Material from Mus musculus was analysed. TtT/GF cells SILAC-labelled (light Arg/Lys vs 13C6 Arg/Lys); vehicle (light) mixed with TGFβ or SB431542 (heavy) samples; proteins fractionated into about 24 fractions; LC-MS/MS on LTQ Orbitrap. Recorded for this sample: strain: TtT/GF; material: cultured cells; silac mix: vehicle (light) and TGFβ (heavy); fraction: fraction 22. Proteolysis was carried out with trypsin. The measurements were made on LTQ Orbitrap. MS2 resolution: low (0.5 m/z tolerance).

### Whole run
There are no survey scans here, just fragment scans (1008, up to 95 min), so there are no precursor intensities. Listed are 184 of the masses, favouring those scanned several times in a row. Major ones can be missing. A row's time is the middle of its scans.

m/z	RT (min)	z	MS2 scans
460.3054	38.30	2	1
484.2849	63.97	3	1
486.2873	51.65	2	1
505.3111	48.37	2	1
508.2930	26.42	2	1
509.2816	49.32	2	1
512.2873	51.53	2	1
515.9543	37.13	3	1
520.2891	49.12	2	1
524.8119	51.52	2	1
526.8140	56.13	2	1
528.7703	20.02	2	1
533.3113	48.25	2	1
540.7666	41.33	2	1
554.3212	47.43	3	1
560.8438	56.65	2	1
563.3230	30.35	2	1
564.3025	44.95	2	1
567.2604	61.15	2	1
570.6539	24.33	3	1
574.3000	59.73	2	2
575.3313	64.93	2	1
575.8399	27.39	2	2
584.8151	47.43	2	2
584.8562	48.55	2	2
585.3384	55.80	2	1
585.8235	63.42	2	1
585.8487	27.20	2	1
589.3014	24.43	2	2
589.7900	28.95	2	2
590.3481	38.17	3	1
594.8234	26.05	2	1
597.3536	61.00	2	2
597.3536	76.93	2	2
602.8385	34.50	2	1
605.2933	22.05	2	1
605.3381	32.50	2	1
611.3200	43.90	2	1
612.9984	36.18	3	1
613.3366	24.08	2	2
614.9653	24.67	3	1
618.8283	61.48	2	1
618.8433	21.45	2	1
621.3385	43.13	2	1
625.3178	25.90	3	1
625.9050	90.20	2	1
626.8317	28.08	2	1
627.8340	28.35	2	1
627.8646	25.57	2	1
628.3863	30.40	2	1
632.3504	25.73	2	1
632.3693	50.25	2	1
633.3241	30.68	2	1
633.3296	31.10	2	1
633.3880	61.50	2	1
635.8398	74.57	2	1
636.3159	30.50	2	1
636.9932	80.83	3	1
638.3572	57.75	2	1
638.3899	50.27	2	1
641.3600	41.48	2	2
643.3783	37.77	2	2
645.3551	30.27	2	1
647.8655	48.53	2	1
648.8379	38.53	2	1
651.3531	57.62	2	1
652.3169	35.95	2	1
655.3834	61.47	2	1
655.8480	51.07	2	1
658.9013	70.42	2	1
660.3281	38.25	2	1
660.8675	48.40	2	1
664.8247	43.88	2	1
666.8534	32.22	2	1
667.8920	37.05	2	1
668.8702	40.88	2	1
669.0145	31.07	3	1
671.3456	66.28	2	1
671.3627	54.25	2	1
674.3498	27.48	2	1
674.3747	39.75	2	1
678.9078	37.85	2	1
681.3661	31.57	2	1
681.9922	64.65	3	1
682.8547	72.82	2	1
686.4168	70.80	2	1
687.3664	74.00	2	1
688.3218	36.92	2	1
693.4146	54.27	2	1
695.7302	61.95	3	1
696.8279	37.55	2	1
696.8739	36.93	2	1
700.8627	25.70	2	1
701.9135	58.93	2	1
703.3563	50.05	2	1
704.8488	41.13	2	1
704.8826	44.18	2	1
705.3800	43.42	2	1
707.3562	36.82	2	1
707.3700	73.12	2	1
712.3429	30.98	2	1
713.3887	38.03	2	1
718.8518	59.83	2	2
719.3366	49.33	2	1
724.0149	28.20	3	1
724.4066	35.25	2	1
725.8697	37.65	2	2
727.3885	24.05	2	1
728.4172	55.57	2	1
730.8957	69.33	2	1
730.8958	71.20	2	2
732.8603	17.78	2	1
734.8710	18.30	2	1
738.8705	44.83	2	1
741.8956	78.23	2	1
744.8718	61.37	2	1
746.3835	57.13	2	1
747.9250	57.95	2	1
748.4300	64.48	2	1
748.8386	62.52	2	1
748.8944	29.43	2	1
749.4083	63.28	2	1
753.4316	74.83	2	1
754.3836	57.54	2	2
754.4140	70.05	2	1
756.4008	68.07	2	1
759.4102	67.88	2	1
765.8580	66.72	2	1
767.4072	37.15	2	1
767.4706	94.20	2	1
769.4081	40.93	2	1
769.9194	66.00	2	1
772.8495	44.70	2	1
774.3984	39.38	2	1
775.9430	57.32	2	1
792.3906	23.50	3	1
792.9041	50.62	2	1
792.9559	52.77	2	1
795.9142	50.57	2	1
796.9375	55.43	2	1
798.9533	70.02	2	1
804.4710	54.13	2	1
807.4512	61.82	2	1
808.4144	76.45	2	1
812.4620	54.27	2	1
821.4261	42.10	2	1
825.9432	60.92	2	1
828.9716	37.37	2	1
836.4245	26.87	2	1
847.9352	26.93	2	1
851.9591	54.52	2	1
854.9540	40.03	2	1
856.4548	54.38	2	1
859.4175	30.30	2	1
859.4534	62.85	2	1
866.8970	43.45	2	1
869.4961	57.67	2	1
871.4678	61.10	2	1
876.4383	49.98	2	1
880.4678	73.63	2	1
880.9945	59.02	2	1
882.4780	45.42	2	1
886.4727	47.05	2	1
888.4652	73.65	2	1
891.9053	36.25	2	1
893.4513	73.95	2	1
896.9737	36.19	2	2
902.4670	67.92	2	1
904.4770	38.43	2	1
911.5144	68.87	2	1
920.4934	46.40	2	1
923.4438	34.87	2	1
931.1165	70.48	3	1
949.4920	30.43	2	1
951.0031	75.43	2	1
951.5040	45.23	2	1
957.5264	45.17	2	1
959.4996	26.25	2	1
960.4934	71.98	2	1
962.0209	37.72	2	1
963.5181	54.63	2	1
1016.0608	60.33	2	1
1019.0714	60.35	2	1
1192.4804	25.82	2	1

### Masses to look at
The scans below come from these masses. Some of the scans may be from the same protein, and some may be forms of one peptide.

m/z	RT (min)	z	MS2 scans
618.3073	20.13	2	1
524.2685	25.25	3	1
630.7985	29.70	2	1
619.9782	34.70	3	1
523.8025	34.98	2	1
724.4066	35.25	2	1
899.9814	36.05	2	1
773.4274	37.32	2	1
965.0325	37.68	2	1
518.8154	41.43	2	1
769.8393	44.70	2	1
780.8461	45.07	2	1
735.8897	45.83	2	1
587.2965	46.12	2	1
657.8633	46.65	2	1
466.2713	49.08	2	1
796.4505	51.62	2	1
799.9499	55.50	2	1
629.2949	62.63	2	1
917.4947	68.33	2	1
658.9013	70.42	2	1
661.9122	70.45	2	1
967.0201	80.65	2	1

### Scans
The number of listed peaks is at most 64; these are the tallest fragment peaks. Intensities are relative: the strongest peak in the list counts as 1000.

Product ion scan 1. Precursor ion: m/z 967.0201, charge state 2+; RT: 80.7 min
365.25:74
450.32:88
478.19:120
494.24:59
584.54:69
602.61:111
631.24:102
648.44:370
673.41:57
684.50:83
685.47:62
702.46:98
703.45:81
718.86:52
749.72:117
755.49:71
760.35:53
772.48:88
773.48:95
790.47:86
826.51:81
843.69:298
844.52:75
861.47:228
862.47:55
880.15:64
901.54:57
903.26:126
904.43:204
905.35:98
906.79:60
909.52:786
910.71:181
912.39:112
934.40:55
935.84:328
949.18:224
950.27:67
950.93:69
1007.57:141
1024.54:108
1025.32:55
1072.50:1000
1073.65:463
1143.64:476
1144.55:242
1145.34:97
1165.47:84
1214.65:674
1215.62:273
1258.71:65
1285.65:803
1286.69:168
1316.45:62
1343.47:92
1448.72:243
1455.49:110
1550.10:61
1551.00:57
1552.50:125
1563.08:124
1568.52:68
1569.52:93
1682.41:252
Marked peaks:
y3 +LAR[Label:13C(6)]	365.25
y4 +L	478.19
y6 +GL	648.44
y8 +C[Carbamidomethyl]T	909.52
y9 +Y	1072.50
y10 +A	1143.64
y11 +A	1214.65
y12 +A	1285.65
y13 +Y	1448.72
b8	790.47
b9 +A	861.47
b10 +Y	1024.54
y16-H2O++	880.15
b6-NH3	631.24
b7-NH3	702.46
b8-H2O	772.48
b10-NH3	1007.57
b9 13C	862.47
y8 13C	910.71
y9 13C	1073.65
y10 13C	1144.55
y11 13C	1215.62
y12 13C	1286.69
Proposed peptide: VGLTNYAAAYC[Carbamidomethyl]TGLLLAR[Label:13C(6)] 0.99

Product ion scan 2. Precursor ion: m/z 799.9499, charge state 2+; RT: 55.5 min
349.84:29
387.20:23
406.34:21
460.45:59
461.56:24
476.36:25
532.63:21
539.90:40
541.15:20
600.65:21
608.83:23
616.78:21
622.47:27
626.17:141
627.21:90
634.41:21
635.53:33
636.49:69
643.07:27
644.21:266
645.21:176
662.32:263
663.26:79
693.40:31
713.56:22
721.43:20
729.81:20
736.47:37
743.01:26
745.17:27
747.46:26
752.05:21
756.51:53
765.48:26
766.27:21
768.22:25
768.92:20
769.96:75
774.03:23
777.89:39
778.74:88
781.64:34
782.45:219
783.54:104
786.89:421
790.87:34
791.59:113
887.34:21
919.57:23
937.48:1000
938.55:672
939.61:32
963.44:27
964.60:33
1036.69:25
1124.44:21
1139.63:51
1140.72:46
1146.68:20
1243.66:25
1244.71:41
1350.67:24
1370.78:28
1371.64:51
Marked peaks:
y4	460.45
y9	937.48
y10 +V	1036.69
b5	476.36
b7 +SV	662.32
b12	1139.63
y9-H2O	919.57
b7-H2O	644.21
a7	634.41
y4 13C	461.56
b7 13C	663.26
y9 13C	938.55
b12 13C	1140.72
Proposed peptide: AGPYSSVPPPSVPLPK[Label:13C(6)] 0.50

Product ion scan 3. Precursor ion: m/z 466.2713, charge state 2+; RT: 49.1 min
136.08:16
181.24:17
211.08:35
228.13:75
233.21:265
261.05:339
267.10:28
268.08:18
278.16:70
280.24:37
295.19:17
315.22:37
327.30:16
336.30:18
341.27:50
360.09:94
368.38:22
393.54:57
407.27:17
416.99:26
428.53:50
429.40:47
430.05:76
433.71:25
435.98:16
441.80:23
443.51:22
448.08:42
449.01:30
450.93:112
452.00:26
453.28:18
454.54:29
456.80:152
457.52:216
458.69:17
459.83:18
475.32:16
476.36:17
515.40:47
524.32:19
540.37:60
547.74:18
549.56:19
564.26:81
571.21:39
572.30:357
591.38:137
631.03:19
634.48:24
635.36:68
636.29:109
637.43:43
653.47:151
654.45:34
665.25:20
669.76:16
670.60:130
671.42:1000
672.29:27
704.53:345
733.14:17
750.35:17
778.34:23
Marked peaks:
y2 +NK[Label:13C(6)]	267.10
y3 +T	368.38
y4 +F	515.40
y5 +G	572.30
y6 +V	671.42
b2 +FL	261.05
b3 +V	360.09
b5 +GF	564.26
b6 +T	665.25
y6-H2O	653.47
a2	233.21
precursor-H2O++	457.52
y6 13C	672.29
Proposed peptide: FLVGFTNK[Label:13C(6)] 0.99

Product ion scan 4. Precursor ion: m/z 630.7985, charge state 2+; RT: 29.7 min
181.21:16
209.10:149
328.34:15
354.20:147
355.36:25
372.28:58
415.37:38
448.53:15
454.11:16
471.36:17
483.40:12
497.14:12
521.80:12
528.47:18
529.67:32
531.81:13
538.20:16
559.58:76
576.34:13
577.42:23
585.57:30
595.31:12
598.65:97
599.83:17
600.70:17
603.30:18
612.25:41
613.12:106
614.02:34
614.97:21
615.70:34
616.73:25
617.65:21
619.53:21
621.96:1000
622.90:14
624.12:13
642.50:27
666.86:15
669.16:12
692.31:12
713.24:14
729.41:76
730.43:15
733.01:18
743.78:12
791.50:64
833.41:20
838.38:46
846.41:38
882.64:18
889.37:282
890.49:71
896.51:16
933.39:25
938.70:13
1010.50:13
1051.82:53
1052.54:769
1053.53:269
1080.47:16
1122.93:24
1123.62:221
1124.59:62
Marked peaks:
y3 +SFR[Label:13C(6)]	415.37
y5 +NL	642.50
y6 +S	729.41
y7 +C[Carbamidomethyl]	889.37
y8 +Y	1052.54
y9 +A	1123.62
b2 +HA	209.10
b3 +Y	372.28
b7	846.41
b8 +S	933.39
b3-H2O	354.20
precursor-H2O++	621.96
b3-H2O 13C	355.36
y6 13C	730.43
y7 13C	890.49
y8 13C	1053.53
y9 13C	1124.59
Proposed peptide: HAYC[Carbamidomethyl]SNLSFR[Label:13C(6)] 0.99

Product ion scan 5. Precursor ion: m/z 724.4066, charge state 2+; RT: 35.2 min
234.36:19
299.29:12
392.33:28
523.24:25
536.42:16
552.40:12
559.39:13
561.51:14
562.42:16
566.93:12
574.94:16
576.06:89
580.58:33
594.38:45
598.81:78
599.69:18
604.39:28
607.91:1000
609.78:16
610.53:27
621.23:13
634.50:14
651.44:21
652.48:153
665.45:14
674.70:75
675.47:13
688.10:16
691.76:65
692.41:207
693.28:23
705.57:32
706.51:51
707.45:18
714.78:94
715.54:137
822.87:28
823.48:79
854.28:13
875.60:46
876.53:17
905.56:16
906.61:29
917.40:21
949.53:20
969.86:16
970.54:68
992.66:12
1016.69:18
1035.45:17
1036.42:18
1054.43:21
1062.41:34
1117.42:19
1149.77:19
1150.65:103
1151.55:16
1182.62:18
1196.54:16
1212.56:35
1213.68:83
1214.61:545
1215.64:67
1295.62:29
Marked peaks:
y4	523.24
y5 +A	594.38
y8 +TGA	823.48
y9 +M[Oxidation]	970.54
y11 +PF	1214.61
y11++	607.91
b7++	392.33
b10 +AAE	1054.43
b11 +Q	1182.62
b12 +I	1295.62
y11-H2O++	598.81
precursor-H2O++	715.54
y11 13C	1215.64
Proposed peptide: VK[Label:13C(6)]PFM[Oxidation]TGAAEQIK[Label:13C(6)] 0.99

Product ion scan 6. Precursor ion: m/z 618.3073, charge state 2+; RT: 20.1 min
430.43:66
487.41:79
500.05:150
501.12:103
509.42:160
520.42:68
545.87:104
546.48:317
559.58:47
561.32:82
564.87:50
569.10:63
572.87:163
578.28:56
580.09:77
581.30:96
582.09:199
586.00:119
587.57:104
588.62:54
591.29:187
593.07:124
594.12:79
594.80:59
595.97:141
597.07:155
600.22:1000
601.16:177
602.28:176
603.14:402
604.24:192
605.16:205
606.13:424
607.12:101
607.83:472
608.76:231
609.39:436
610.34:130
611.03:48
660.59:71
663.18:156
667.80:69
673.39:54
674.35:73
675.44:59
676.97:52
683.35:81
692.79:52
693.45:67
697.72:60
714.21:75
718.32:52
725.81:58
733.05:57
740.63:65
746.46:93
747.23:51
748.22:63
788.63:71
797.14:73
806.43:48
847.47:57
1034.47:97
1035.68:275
Marked peaks:
y3 +YNK[Label:13C(6)]	430.43
y6 +NMA	746.46
y7 +T	847.47
y9 +ST	1035.68
b8	806.43
b7-NH3	718.32
precursor-H2O++	609.39
Proposed peptide: VTSTTNMAYNK[Label:13C(6)] 0.99

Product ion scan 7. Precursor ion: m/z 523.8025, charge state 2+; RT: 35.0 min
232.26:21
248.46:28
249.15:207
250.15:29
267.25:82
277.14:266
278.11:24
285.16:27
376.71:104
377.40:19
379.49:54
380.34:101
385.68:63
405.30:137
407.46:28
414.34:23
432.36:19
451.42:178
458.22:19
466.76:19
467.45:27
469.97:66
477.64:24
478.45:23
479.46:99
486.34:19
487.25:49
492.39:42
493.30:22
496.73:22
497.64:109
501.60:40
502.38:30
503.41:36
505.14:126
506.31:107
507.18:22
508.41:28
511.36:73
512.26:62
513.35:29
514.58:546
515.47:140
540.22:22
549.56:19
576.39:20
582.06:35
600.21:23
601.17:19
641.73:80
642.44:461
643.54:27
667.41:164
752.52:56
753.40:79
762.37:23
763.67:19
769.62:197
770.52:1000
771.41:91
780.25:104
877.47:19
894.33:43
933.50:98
Marked peaks:
y2 +NK[Label:13C(6)]	267.25
y3 +I	380.34
y4 +V	479.46
y5 +Y	642.44
y6 +Q	770.52
y7 +Y	933.50
y7++	467.45
b2 +IY	277.14
b3 +Q	405.30
b5 +YV	667.41
y6-NH3	753.40
b7-NH3	877.47
a2 or y2-H2O	249.15
precursor-H2O++	514.58
y5 13C	643.54
y6 13C	771.41
Proposed peptide: IYQYVINK[Label:13C(6)] 0.99

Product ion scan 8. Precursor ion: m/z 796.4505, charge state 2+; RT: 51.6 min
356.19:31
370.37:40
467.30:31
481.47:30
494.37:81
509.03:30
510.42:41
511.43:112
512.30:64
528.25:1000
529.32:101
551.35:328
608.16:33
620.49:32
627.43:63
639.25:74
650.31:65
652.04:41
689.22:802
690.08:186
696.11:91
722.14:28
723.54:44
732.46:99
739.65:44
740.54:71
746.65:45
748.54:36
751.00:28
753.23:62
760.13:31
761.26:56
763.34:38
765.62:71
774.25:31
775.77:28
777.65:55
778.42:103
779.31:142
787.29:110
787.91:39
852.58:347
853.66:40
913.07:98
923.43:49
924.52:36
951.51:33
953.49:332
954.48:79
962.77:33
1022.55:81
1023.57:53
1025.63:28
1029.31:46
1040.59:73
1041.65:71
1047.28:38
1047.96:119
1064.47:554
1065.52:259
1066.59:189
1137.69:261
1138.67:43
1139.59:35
Marked peaks:
y4	528.25
y5 +V	627.43
y8 +GPA	852.58
y9 +T	953.49
y11 +AI	1137.69
b3 +LQN	356.19
b6 +VAI	639.25
b7 +T	740.54
b11	1064.47
y7-NH3	778.42
b7-NH3	723.54
b8-H2O	779.31
precursor-H2O++	787.29
y4 13C	529.32
y8 13C	853.66
y9 13C	954.48
b11 13C	1065.52
y11 13C	1138.67
Proposed peptide: LQNVAITGPAVPYSR[Label:13C(6)] 0.99

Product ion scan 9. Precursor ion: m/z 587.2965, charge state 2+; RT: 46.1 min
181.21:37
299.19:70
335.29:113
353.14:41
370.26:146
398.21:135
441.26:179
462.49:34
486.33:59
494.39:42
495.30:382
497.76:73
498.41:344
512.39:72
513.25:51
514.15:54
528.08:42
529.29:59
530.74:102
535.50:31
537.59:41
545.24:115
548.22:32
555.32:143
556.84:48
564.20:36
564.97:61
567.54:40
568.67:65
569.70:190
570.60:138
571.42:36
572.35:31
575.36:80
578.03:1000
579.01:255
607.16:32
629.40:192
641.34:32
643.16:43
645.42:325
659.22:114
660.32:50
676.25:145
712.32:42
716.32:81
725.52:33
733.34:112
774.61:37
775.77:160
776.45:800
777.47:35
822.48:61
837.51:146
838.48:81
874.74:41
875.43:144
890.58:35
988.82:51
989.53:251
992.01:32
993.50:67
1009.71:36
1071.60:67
Marked peaks:
y1 +R[Label:13C(6)]	181.21
y3 +PY	441.26
y4 +G	498.41
y5 +M[Oxidation]	645.42
y6 +M	776.45
y7 +V	875.43
y8 +N	989.53
y8++	495.30
y9++ +A	530.74
b3 +LAN	299.19
b4 +V	398.21
b5 +M	529.29
b6 +M[Oxidation]	676.25
b7 +G	733.34
b9 +PY	993.50
b6-NH3	659.22
b7-NH3	716.32
a4	370.26
precursor-H2O++	578.03
b6-NH3 13C	660.32
y6 13C	777.47
Proposed peptide: LANVMM[Oxidation]GPYR[Label:13C(6)] 0.50; or LANVM[Oxidation]MGPYR[Label:13C(6)] 0.45

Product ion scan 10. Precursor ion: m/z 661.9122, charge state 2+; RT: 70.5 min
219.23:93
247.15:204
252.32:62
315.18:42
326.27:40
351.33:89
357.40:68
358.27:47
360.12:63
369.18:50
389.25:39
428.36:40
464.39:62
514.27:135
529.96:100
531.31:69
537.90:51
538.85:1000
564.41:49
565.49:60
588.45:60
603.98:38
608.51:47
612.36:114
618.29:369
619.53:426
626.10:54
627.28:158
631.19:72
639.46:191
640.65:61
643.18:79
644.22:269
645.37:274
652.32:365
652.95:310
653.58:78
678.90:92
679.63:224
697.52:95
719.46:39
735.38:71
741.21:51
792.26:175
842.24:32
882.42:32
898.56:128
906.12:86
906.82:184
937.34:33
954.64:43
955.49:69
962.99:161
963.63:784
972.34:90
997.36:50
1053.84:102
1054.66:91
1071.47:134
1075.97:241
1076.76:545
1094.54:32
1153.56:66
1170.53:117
Marked peaks:
y2 +VK[Label:13C(6)]	252.32
y3 +V	351.33
y4 +L	464.39
y5 +T	565.49
y6 +N	679.63
y8 +NL	906.82
y9 +G	963.63
y10 +I	1076.76
y10++	538.85
y11++ +F	612.36
b2 +VF	247.15
b3 +I	360.12
b5 +GN	531.31
b6 +L	644.22
b9 +NTL	972.34
b10 +V	1071.47
b11 +V	1170.53
y10-H2O++	529.96
b5-NH3	514.27
b6-NH3	627.28
b9-H2O	954.64
b9-NH3	955.49
b11-NH3	1153.56
a2	219.23
a4	389.25
precursor-H2O++	652.95
Proposed peptide: VFIGNLNTLVVK[Label:13C(6)] 0.99

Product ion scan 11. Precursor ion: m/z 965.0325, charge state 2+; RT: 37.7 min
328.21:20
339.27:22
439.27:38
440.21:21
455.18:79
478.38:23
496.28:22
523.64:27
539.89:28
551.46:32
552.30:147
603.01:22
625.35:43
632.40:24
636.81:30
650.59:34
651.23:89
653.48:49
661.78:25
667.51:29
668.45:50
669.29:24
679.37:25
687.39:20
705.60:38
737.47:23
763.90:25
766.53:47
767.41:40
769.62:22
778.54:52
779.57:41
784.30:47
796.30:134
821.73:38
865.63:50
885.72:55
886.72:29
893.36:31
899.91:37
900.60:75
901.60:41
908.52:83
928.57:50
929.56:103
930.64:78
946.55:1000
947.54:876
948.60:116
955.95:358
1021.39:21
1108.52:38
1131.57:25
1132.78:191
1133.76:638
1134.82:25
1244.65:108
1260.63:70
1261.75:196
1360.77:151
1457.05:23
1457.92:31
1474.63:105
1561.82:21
Marked peaks:
y11	1261.75
y13++ +VI	737.47
b6	668.45
b7 +T	769.62
b8 +C[Carbamidomethyl]	929.56
y11-NH3	1244.65
b4-NH3	439.27
b6-H2O	650.59
b6-NH3	651.23
precursor-H2O++	955.95
b6 13C	669.29
b8 13C	930.64
Proposed peptide: QVDIVITC[Carbamidomethyl]TGNK[Label:13C(6)]NVVTR[Label:13C(6)] 0.45; or QVDIIVTC[Carbamidomethyl]TGNK[Label:13C(6)]NVVTR[Label:13C(6)] 0.05

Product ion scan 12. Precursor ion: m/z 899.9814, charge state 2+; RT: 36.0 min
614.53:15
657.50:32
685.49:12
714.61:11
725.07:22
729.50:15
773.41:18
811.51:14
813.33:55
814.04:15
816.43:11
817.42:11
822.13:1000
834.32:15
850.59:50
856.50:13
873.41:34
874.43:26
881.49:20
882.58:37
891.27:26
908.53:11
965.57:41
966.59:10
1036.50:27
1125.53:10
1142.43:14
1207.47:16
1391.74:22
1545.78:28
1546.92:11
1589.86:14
Marked peaks:
y7	657.50
y11	965.57
y12 +A	1036.50
y16	1391.74
y17++ +G	725.07
y18 +P	1545.78
y19++ +P	822.13
y20++ +G	850.59
b11-H2O	873.41
y11 13C	966.59
y18 13C	1546.92
Proposed peptide: VGPPGPSGNAGPPGPPGPVGK[Label:13C(6)] 0.99

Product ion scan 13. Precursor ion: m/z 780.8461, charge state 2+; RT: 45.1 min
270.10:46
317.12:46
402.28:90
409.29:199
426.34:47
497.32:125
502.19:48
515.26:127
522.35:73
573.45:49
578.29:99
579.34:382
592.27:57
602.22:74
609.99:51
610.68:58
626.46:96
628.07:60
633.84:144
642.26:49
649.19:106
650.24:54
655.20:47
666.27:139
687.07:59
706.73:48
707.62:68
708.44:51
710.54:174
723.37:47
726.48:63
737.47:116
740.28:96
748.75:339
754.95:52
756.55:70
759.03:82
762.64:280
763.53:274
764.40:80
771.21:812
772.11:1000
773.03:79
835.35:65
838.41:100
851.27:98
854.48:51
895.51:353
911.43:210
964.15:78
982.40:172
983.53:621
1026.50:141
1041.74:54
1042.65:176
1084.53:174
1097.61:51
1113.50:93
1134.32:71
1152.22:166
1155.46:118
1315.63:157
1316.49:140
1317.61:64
Marked peaks:
y3 +NNR[Label:13C(6)]	409.29
y4 +I	522.35
y5 +G	579.34
y6 +M	710.54
y8 +GA	838.41
y9 +G	895.51
y10 +M[Oxidation]	1042.65
y11 +A	1113.50
y13++ +QM	687.07
b3 +MGQ	317.12
b6 +MAM[Oxidation]	666.27
b7 +G	723.37
b9 +GA	851.27
b10 +M	982.40
b5-NH3	502.19
b6-NH3	649.19
precursor-H2O++	772.11
b6-NH3 13C	650.24
Proposed peptide: MGQMAM[Oxidation]GGAMGINNR[Label:13C(6)] 0.60; or MGQM[Oxidation]AMGGAMGINNR[Label:13C(6)] 0.30

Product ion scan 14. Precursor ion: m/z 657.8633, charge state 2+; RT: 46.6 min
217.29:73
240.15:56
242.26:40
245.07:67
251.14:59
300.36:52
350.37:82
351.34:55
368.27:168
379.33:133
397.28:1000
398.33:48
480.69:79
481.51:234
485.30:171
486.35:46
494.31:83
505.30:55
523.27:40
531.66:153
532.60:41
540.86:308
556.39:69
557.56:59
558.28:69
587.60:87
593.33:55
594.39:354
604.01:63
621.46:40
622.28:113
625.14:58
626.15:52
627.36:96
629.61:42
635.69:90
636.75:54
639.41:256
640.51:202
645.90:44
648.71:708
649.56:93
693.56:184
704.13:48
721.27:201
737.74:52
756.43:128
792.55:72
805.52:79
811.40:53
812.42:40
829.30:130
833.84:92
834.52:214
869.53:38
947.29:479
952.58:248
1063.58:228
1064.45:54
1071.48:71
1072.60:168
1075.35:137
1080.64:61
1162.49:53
Marked peaks:
y2 +SK[Label:13C(6)]	240.15
y3 +Q	368.27
y4 +L	481.51
y5 +L	594.39
y6 +V	693.56
y7 +V	792.55
y8 +C[Carbamidomethyl]	952.58
y9 +Q	1080.64
y9++	540.86
b4	523.27
b5 +V	622.28
b6 +V	721.27
b7 +L	834.52
b8 +L	947.29
b9 +Q	1075.35
b10 +S	1162.49
y3-H2O	350.37
y9-NH3	1063.58
b2-H2O	217.29
b4-H2O	505.30
precursor-H2O++	648.71
y9-NH3 13C	1064.45
Proposed peptide: AYQC[Carbamidomethyl]VVLLQSK[Label:13C(6)] 0.99

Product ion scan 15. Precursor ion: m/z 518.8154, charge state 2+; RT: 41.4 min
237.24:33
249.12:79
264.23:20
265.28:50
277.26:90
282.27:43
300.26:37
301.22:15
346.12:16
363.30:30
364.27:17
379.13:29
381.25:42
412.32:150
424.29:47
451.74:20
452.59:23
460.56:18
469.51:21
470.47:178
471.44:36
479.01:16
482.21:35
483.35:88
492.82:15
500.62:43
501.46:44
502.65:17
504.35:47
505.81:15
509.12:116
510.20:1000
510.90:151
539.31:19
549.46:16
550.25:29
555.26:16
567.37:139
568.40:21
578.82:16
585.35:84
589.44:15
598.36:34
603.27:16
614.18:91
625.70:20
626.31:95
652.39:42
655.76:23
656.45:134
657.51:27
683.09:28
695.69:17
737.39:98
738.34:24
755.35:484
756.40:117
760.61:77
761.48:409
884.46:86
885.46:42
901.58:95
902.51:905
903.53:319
Marked peaks:
y2 +FK[Label:13C(6)]	300.26
y4 +GI	470.47
y5 +D	585.35
y6 +A	656.45
y7 +V	755.35
y8 +F	902.51
b3 +K[Label:13C(6)]FV	381.25
b5 +AD	567.37
b7 +GI	737.39
b8 +F	884.46
b2-NH3	265.28
b3-H2O	363.30
b5-NH3	550.25
a4	424.29
precursor-H2O++	510.20
y4 13C	471.44
y6 13C	657.51
y7 13C	756.40
y8 13C	903.53
Proposed peptide: K[Label:13C(6)]FVADGIFK[Label:13C(6)] 0.99

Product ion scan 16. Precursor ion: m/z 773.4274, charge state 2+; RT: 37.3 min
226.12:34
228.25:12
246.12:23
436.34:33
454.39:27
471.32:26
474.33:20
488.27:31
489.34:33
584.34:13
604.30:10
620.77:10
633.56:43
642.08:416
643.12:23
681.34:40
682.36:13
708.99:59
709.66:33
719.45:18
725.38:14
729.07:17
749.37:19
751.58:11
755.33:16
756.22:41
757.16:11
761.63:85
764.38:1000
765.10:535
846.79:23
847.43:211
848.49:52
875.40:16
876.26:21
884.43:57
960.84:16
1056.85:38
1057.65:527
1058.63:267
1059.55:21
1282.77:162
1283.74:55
Marked peaks:
y4	488.27
y7 +PYV	847.43
y9 +PI	1057.65
y11 +PQ	1282.77
y11++	642.08
y12++ +K[Label:13C(6)]	708.99
b4	489.34
b2-H2O	246.12
b6-H2O	681.34
precursor-H2O++	764.38
y7 13C	848.49
y11 13C	1283.74
Proposed peptide: EK[Label:13C(6)]PQPIPYVYGSR[Label:13C(6)] 0.99

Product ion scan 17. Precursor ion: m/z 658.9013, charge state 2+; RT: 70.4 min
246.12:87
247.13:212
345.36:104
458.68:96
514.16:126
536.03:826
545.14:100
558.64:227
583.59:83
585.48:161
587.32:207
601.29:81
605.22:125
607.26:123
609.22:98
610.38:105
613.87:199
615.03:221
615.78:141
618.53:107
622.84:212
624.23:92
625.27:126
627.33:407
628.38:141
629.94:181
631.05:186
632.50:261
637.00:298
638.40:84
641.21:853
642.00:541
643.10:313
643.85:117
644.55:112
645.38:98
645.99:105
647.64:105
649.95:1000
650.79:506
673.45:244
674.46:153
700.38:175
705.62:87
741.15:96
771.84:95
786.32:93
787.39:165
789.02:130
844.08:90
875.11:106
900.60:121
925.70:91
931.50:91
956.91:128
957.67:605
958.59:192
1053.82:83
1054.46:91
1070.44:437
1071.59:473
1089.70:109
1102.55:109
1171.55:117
Compared with scan 10, the neutral mass is about 6.02 Da lighter. Recurring here: that scan's b2 and b10. Shifted by that mass: scan 10's y2 to 246.12, y3 to 345.36, y6 to 673.45, y8 to 900.60, y9 to 957.67.
Marked peaks:
y2 +VK	246.12
y3 +V	345.36
y6 +NTL	673.45
y8 +NL	900.60
y9 +G	957.67
y10++ +I	536.03
b2 +VF	247.13
b10	1071.59
b5-NH3	514.16
b6-NH3	627.33
precursor-H2O++	649.95
b6-NH3 13C	628.38
y9 13C	958.59
Proposed peptide: VFIGNLNTLVVK 0.99

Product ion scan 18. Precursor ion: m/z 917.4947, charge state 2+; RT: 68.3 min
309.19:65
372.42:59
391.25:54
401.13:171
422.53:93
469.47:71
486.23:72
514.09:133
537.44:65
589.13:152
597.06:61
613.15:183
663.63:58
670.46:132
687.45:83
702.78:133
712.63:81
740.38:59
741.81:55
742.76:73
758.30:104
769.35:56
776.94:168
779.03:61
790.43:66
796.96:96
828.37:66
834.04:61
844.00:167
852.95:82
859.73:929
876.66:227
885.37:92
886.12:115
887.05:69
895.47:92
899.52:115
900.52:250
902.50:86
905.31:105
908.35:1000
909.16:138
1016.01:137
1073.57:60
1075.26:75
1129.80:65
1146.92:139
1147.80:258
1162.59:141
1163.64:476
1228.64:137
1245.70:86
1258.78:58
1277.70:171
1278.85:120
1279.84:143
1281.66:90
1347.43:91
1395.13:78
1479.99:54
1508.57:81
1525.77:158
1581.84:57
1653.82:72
Marked peaks:
y2 +QR[Label:13C(6)]	309.19
y3 +I	422.53
y5 +QL	663.63
y9	1163.64
y10 +N	1277.70
y12 +MA	1479.99
y13++ +I	796.96
b4	486.23
b13	1525.77
b14 +Q	1653.82
b11-H2O	1281.66
precursor-H2O++	908.35
y10 13C	1278.85
Proposed peptide: QLIMANPQM[Oxidation]QQLIQR[Label:13C(6)] 0.65; or QLIM[Oxidation]ANPQMQQLIQR[Label:13C(6)] 0.30

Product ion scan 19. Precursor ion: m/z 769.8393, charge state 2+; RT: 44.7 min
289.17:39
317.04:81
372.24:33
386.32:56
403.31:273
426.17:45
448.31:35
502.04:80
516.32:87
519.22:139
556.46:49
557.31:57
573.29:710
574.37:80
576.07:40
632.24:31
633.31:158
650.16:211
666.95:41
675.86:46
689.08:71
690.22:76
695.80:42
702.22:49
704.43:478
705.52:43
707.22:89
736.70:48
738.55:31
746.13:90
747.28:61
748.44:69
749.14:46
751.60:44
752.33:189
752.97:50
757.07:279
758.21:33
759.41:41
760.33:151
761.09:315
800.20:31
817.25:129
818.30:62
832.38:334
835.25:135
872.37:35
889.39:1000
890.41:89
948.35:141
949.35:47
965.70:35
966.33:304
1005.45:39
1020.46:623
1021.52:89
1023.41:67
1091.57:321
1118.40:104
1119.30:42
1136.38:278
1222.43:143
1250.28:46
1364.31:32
Marked peaks:
y3 +NNR	403.31
y4 +I	516.32
y5 +G	573.29
y8 +GAM	832.38
y9 +G	889.39
y10 +M	1020.46
y11 +A	1091.57
y12 +M	1222.43
y13++ +Q	675.86
b3 +MGQ	317.04
b5 +MA	519.22
b6 +M	650.16
b7 +G	707.22
b9 +GA	835.25
b10 +M	966.33
b11 +G	1023.41
b12 +I	1136.38
y9-NH3	872.37
b6-H2O	632.24
b6-NH3	633.31
b7-NH3	690.22
b9-H2O	817.25
b10-H2O	948.35
b11-H2O	1005.45
b12-H2O	1118.40
y6 or y14++	704.43
precursor-H2O++	761.09
y5 13C	574.37
y9 13C	890.41
y10 13C	1021.52
b12-H2O 13C	1119.30
Proposed peptide: MGQMAMGGAMGINNR 0.99

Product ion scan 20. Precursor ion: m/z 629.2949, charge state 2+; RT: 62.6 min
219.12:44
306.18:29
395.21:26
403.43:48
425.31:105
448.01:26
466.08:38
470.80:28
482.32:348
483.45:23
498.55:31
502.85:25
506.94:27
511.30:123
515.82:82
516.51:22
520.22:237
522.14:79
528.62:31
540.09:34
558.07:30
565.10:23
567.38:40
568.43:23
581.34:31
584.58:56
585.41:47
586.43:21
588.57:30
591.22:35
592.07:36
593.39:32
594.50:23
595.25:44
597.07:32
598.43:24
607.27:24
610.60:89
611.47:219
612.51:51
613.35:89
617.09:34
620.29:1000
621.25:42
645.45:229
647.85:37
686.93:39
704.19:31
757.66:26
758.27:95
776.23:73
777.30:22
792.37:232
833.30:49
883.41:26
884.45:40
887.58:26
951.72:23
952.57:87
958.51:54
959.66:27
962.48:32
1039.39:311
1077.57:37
Marked peaks:
y3 +PFR[Label:13C(6)]	425.31
y4 +G	482.32
y5 +Y	645.45
y6 +F	792.37
y7 +C[Carbamidomethyl]	952.57
y8 +S	1039.39
y8++	520.22
b2 +FA	219.12
b3 +S	306.18
b4 +C[Carbamidomethyl]	466.08
b5 +F	613.35
b6 +Y	776.23
b7 +G	833.30
b9 +PF	1077.57
y8-H2O++	511.30
b5-H2O	595.25
b6-H2O	758.27
precursor-H2O++	620.29
y4 13C	483.45
b6 13C	777.30
Proposed peptide: FASC[Carbamidomethyl]FYGPFR[Label:13C(6)] 0.99

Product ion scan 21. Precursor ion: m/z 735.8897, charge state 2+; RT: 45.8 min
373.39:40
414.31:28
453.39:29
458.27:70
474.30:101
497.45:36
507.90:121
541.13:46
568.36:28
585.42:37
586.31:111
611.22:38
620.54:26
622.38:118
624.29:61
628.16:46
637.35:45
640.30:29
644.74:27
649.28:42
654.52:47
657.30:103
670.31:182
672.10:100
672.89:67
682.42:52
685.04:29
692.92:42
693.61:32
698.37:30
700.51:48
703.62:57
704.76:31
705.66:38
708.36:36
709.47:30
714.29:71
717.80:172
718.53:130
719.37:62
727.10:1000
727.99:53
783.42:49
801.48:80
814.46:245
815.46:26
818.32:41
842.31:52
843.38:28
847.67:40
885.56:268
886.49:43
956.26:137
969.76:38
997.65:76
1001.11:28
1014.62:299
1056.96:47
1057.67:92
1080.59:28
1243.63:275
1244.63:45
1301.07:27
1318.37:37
Marked peaks:
y3 +GYK[Label:13C(6)]	373.39
y4 +T	474.30
y6 +PV	670.31
y8 +SG	814.46
y9 +A	885.56
y10 +A	956.26
y11 +T	1057.67
y12 +W	1243.63
y12++	622.38
b3 +VQW	414.31
b5 +TA	586.31
b6 +A	657.30
b8 +SG	801.48
b10 +PV	997.65
b5-H2O	568.36
b6-NH3	640.30
b8-H2O	783.42
b11-H2O	1080.59
precursor-H2O++	727.10
y8 13C	815.46
y9 13C	886.49
y12 13C	1244.63
Proposed peptide: VQWTAASGPVTGYK[Label:13C(6)] 0.99

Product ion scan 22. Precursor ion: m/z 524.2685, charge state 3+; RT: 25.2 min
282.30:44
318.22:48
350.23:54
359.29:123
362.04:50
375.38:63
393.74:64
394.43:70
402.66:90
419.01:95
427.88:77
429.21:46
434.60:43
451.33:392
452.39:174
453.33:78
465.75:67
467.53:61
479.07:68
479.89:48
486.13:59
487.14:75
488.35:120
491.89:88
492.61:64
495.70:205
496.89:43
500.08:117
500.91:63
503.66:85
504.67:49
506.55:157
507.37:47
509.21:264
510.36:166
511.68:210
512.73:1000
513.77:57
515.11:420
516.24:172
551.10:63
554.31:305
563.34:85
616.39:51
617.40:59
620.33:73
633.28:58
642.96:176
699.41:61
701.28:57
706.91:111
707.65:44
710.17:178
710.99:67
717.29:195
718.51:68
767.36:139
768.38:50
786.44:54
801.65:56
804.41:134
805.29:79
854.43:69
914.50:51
Marked peaks:
y5	554.31
y6 +Y	717.29
y6++	359.29
y7 +S	804.41
y7++	402.66
b6	563.34
b7 +G	620.33
b8 +F	767.36
b9 +S	854.43
b9++	427.88
b10++ +Y	509.21
b12++ +TD	617.40
y9-H2O++	495.70
b8 13C	768.38
y7 13C	805.29
Proposed peptide: K[Label:13C(6)]TGQAAGFSYTDANK[Label:13C(6)] 0.99

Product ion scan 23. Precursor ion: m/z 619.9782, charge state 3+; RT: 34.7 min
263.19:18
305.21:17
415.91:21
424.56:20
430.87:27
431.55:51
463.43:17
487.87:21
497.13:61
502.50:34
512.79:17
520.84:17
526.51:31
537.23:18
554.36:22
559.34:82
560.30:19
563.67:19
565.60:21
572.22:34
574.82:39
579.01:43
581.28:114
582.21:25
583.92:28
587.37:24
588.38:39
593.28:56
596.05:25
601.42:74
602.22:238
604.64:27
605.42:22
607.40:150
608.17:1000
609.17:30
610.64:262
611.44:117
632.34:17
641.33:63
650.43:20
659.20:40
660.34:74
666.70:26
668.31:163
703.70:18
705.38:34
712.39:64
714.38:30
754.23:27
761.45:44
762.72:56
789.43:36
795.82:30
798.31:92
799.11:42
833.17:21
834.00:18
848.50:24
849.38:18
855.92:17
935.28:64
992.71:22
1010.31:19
Marked peaks:
y4	559.34
y5 +T	660.34
y6 +T	761.45
y7 +S	848.50
b12++	650.43
b13++ +Q	714.38
y14++ or a7	798.31
y4 13C	560.30
Proposed peptide: FDATC[Carbamidomethyl]K[Label:13C(6)]PLASTTQYSR[Label:13C(6)] 0.99

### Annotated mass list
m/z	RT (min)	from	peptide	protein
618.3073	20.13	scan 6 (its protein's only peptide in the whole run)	VTSTTNMAYNK[Label:13C(6)]	Pdlim5 (rests on one peptide)
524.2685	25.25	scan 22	K[Label:13C(6)]TGQAAGFSYTDANK[Label:13C(6)]	Cycs
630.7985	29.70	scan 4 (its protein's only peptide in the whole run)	HAYC[Carbamidomethyl]SNLSFR[Label:13C(6)]	Crlf1 (rests on one peptide)
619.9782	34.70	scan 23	FDATC[Carbamidomethyl]K[Label:13C(6)]PLASTTQYSR[Label:13C(6)]	Myof
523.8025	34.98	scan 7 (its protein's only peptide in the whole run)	IYQYVINK[Label:13C(6)]	Ctps1 (rests on one peptide)
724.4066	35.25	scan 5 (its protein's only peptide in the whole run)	VK[Label:13C(6)]PFM[Oxidation]TGAAEQIK[Label:13C(6)]	Tpt1 (rests on one peptide)
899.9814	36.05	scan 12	VGPPGPSGNAGPPGPPGPVGK[Label:13C(6)]	Col1a1
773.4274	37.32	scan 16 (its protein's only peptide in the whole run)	EK[Label:13C(6)]PQPIPYVYGSR[Label:13C(6)]	G6pdx (rests on one peptide)
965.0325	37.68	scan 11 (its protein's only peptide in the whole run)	QVDIVITC[Carbamidomethyl]TGNK[Label:13C(6)]NVVTR[Label:13C(6)] (only a guess)	Ahcyl2, if the peptide is right (rests on one peptide)
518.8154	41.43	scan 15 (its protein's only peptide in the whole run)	K[Label:13C(6)]FVADGIFK[Label:13C(6)]	Rps3 (rests on one peptide)
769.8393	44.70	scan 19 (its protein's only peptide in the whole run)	MGQMAMGGAMGINNR	Nono (rests on one peptide)
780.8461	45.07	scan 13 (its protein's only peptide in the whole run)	MGQMAM[Oxidation]GGAMGINNR[Label:13C(6)] (site uncertain)	Nono (rests on one peptide)
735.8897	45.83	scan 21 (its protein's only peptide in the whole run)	VQWTAASGPVTGYK[Label:13C(6)]	Col7a1 (rests on one peptide)
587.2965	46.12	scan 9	LANVMM[Oxidation]GPYR[Label:13C(6)] (site uncertain)	Vcl
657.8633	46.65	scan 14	AYQC[Carbamidomethyl]VVLLQSK[Label:13C(6)]	Rars1
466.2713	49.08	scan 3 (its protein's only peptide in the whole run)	FLVGFTNK[Label:13C(6)]	Ssr1 (rests on one peptide)
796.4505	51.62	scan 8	LQNVAITGPAVPYSR[Label:13C(6)]	Nedd4
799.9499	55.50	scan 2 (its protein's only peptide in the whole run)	AGPYSSVPPPSVPLPK[Label:13C(6)] (uncertain)	Nolc1, if the peptide is right (rests on one peptide)
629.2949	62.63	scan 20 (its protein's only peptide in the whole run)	FASC[Carbamidomethyl]FYGPFR[Label:13C(6)]	Alad (rests on one peptide)
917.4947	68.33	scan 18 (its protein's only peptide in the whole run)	QLIMANPQM[Oxidation]QQLIQR[Label:13C(6)] (site uncertain)	Ubqln2 (or a close relative) (rests on one peptide)
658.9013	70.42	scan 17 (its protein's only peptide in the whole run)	VFIGNLNTLVVK	Hnrnpc (rests on one peptide)
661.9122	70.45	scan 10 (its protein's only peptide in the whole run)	VFIGNLNTLVVK[Label:13C(6)]	Hnrnpc (rests on one peptide)
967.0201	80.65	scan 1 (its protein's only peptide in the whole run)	VGLTNYAAAYC[Carbamidomethyl]TGLLLAR[Label:13C(6)]	Rpl5 (rests on one peptide)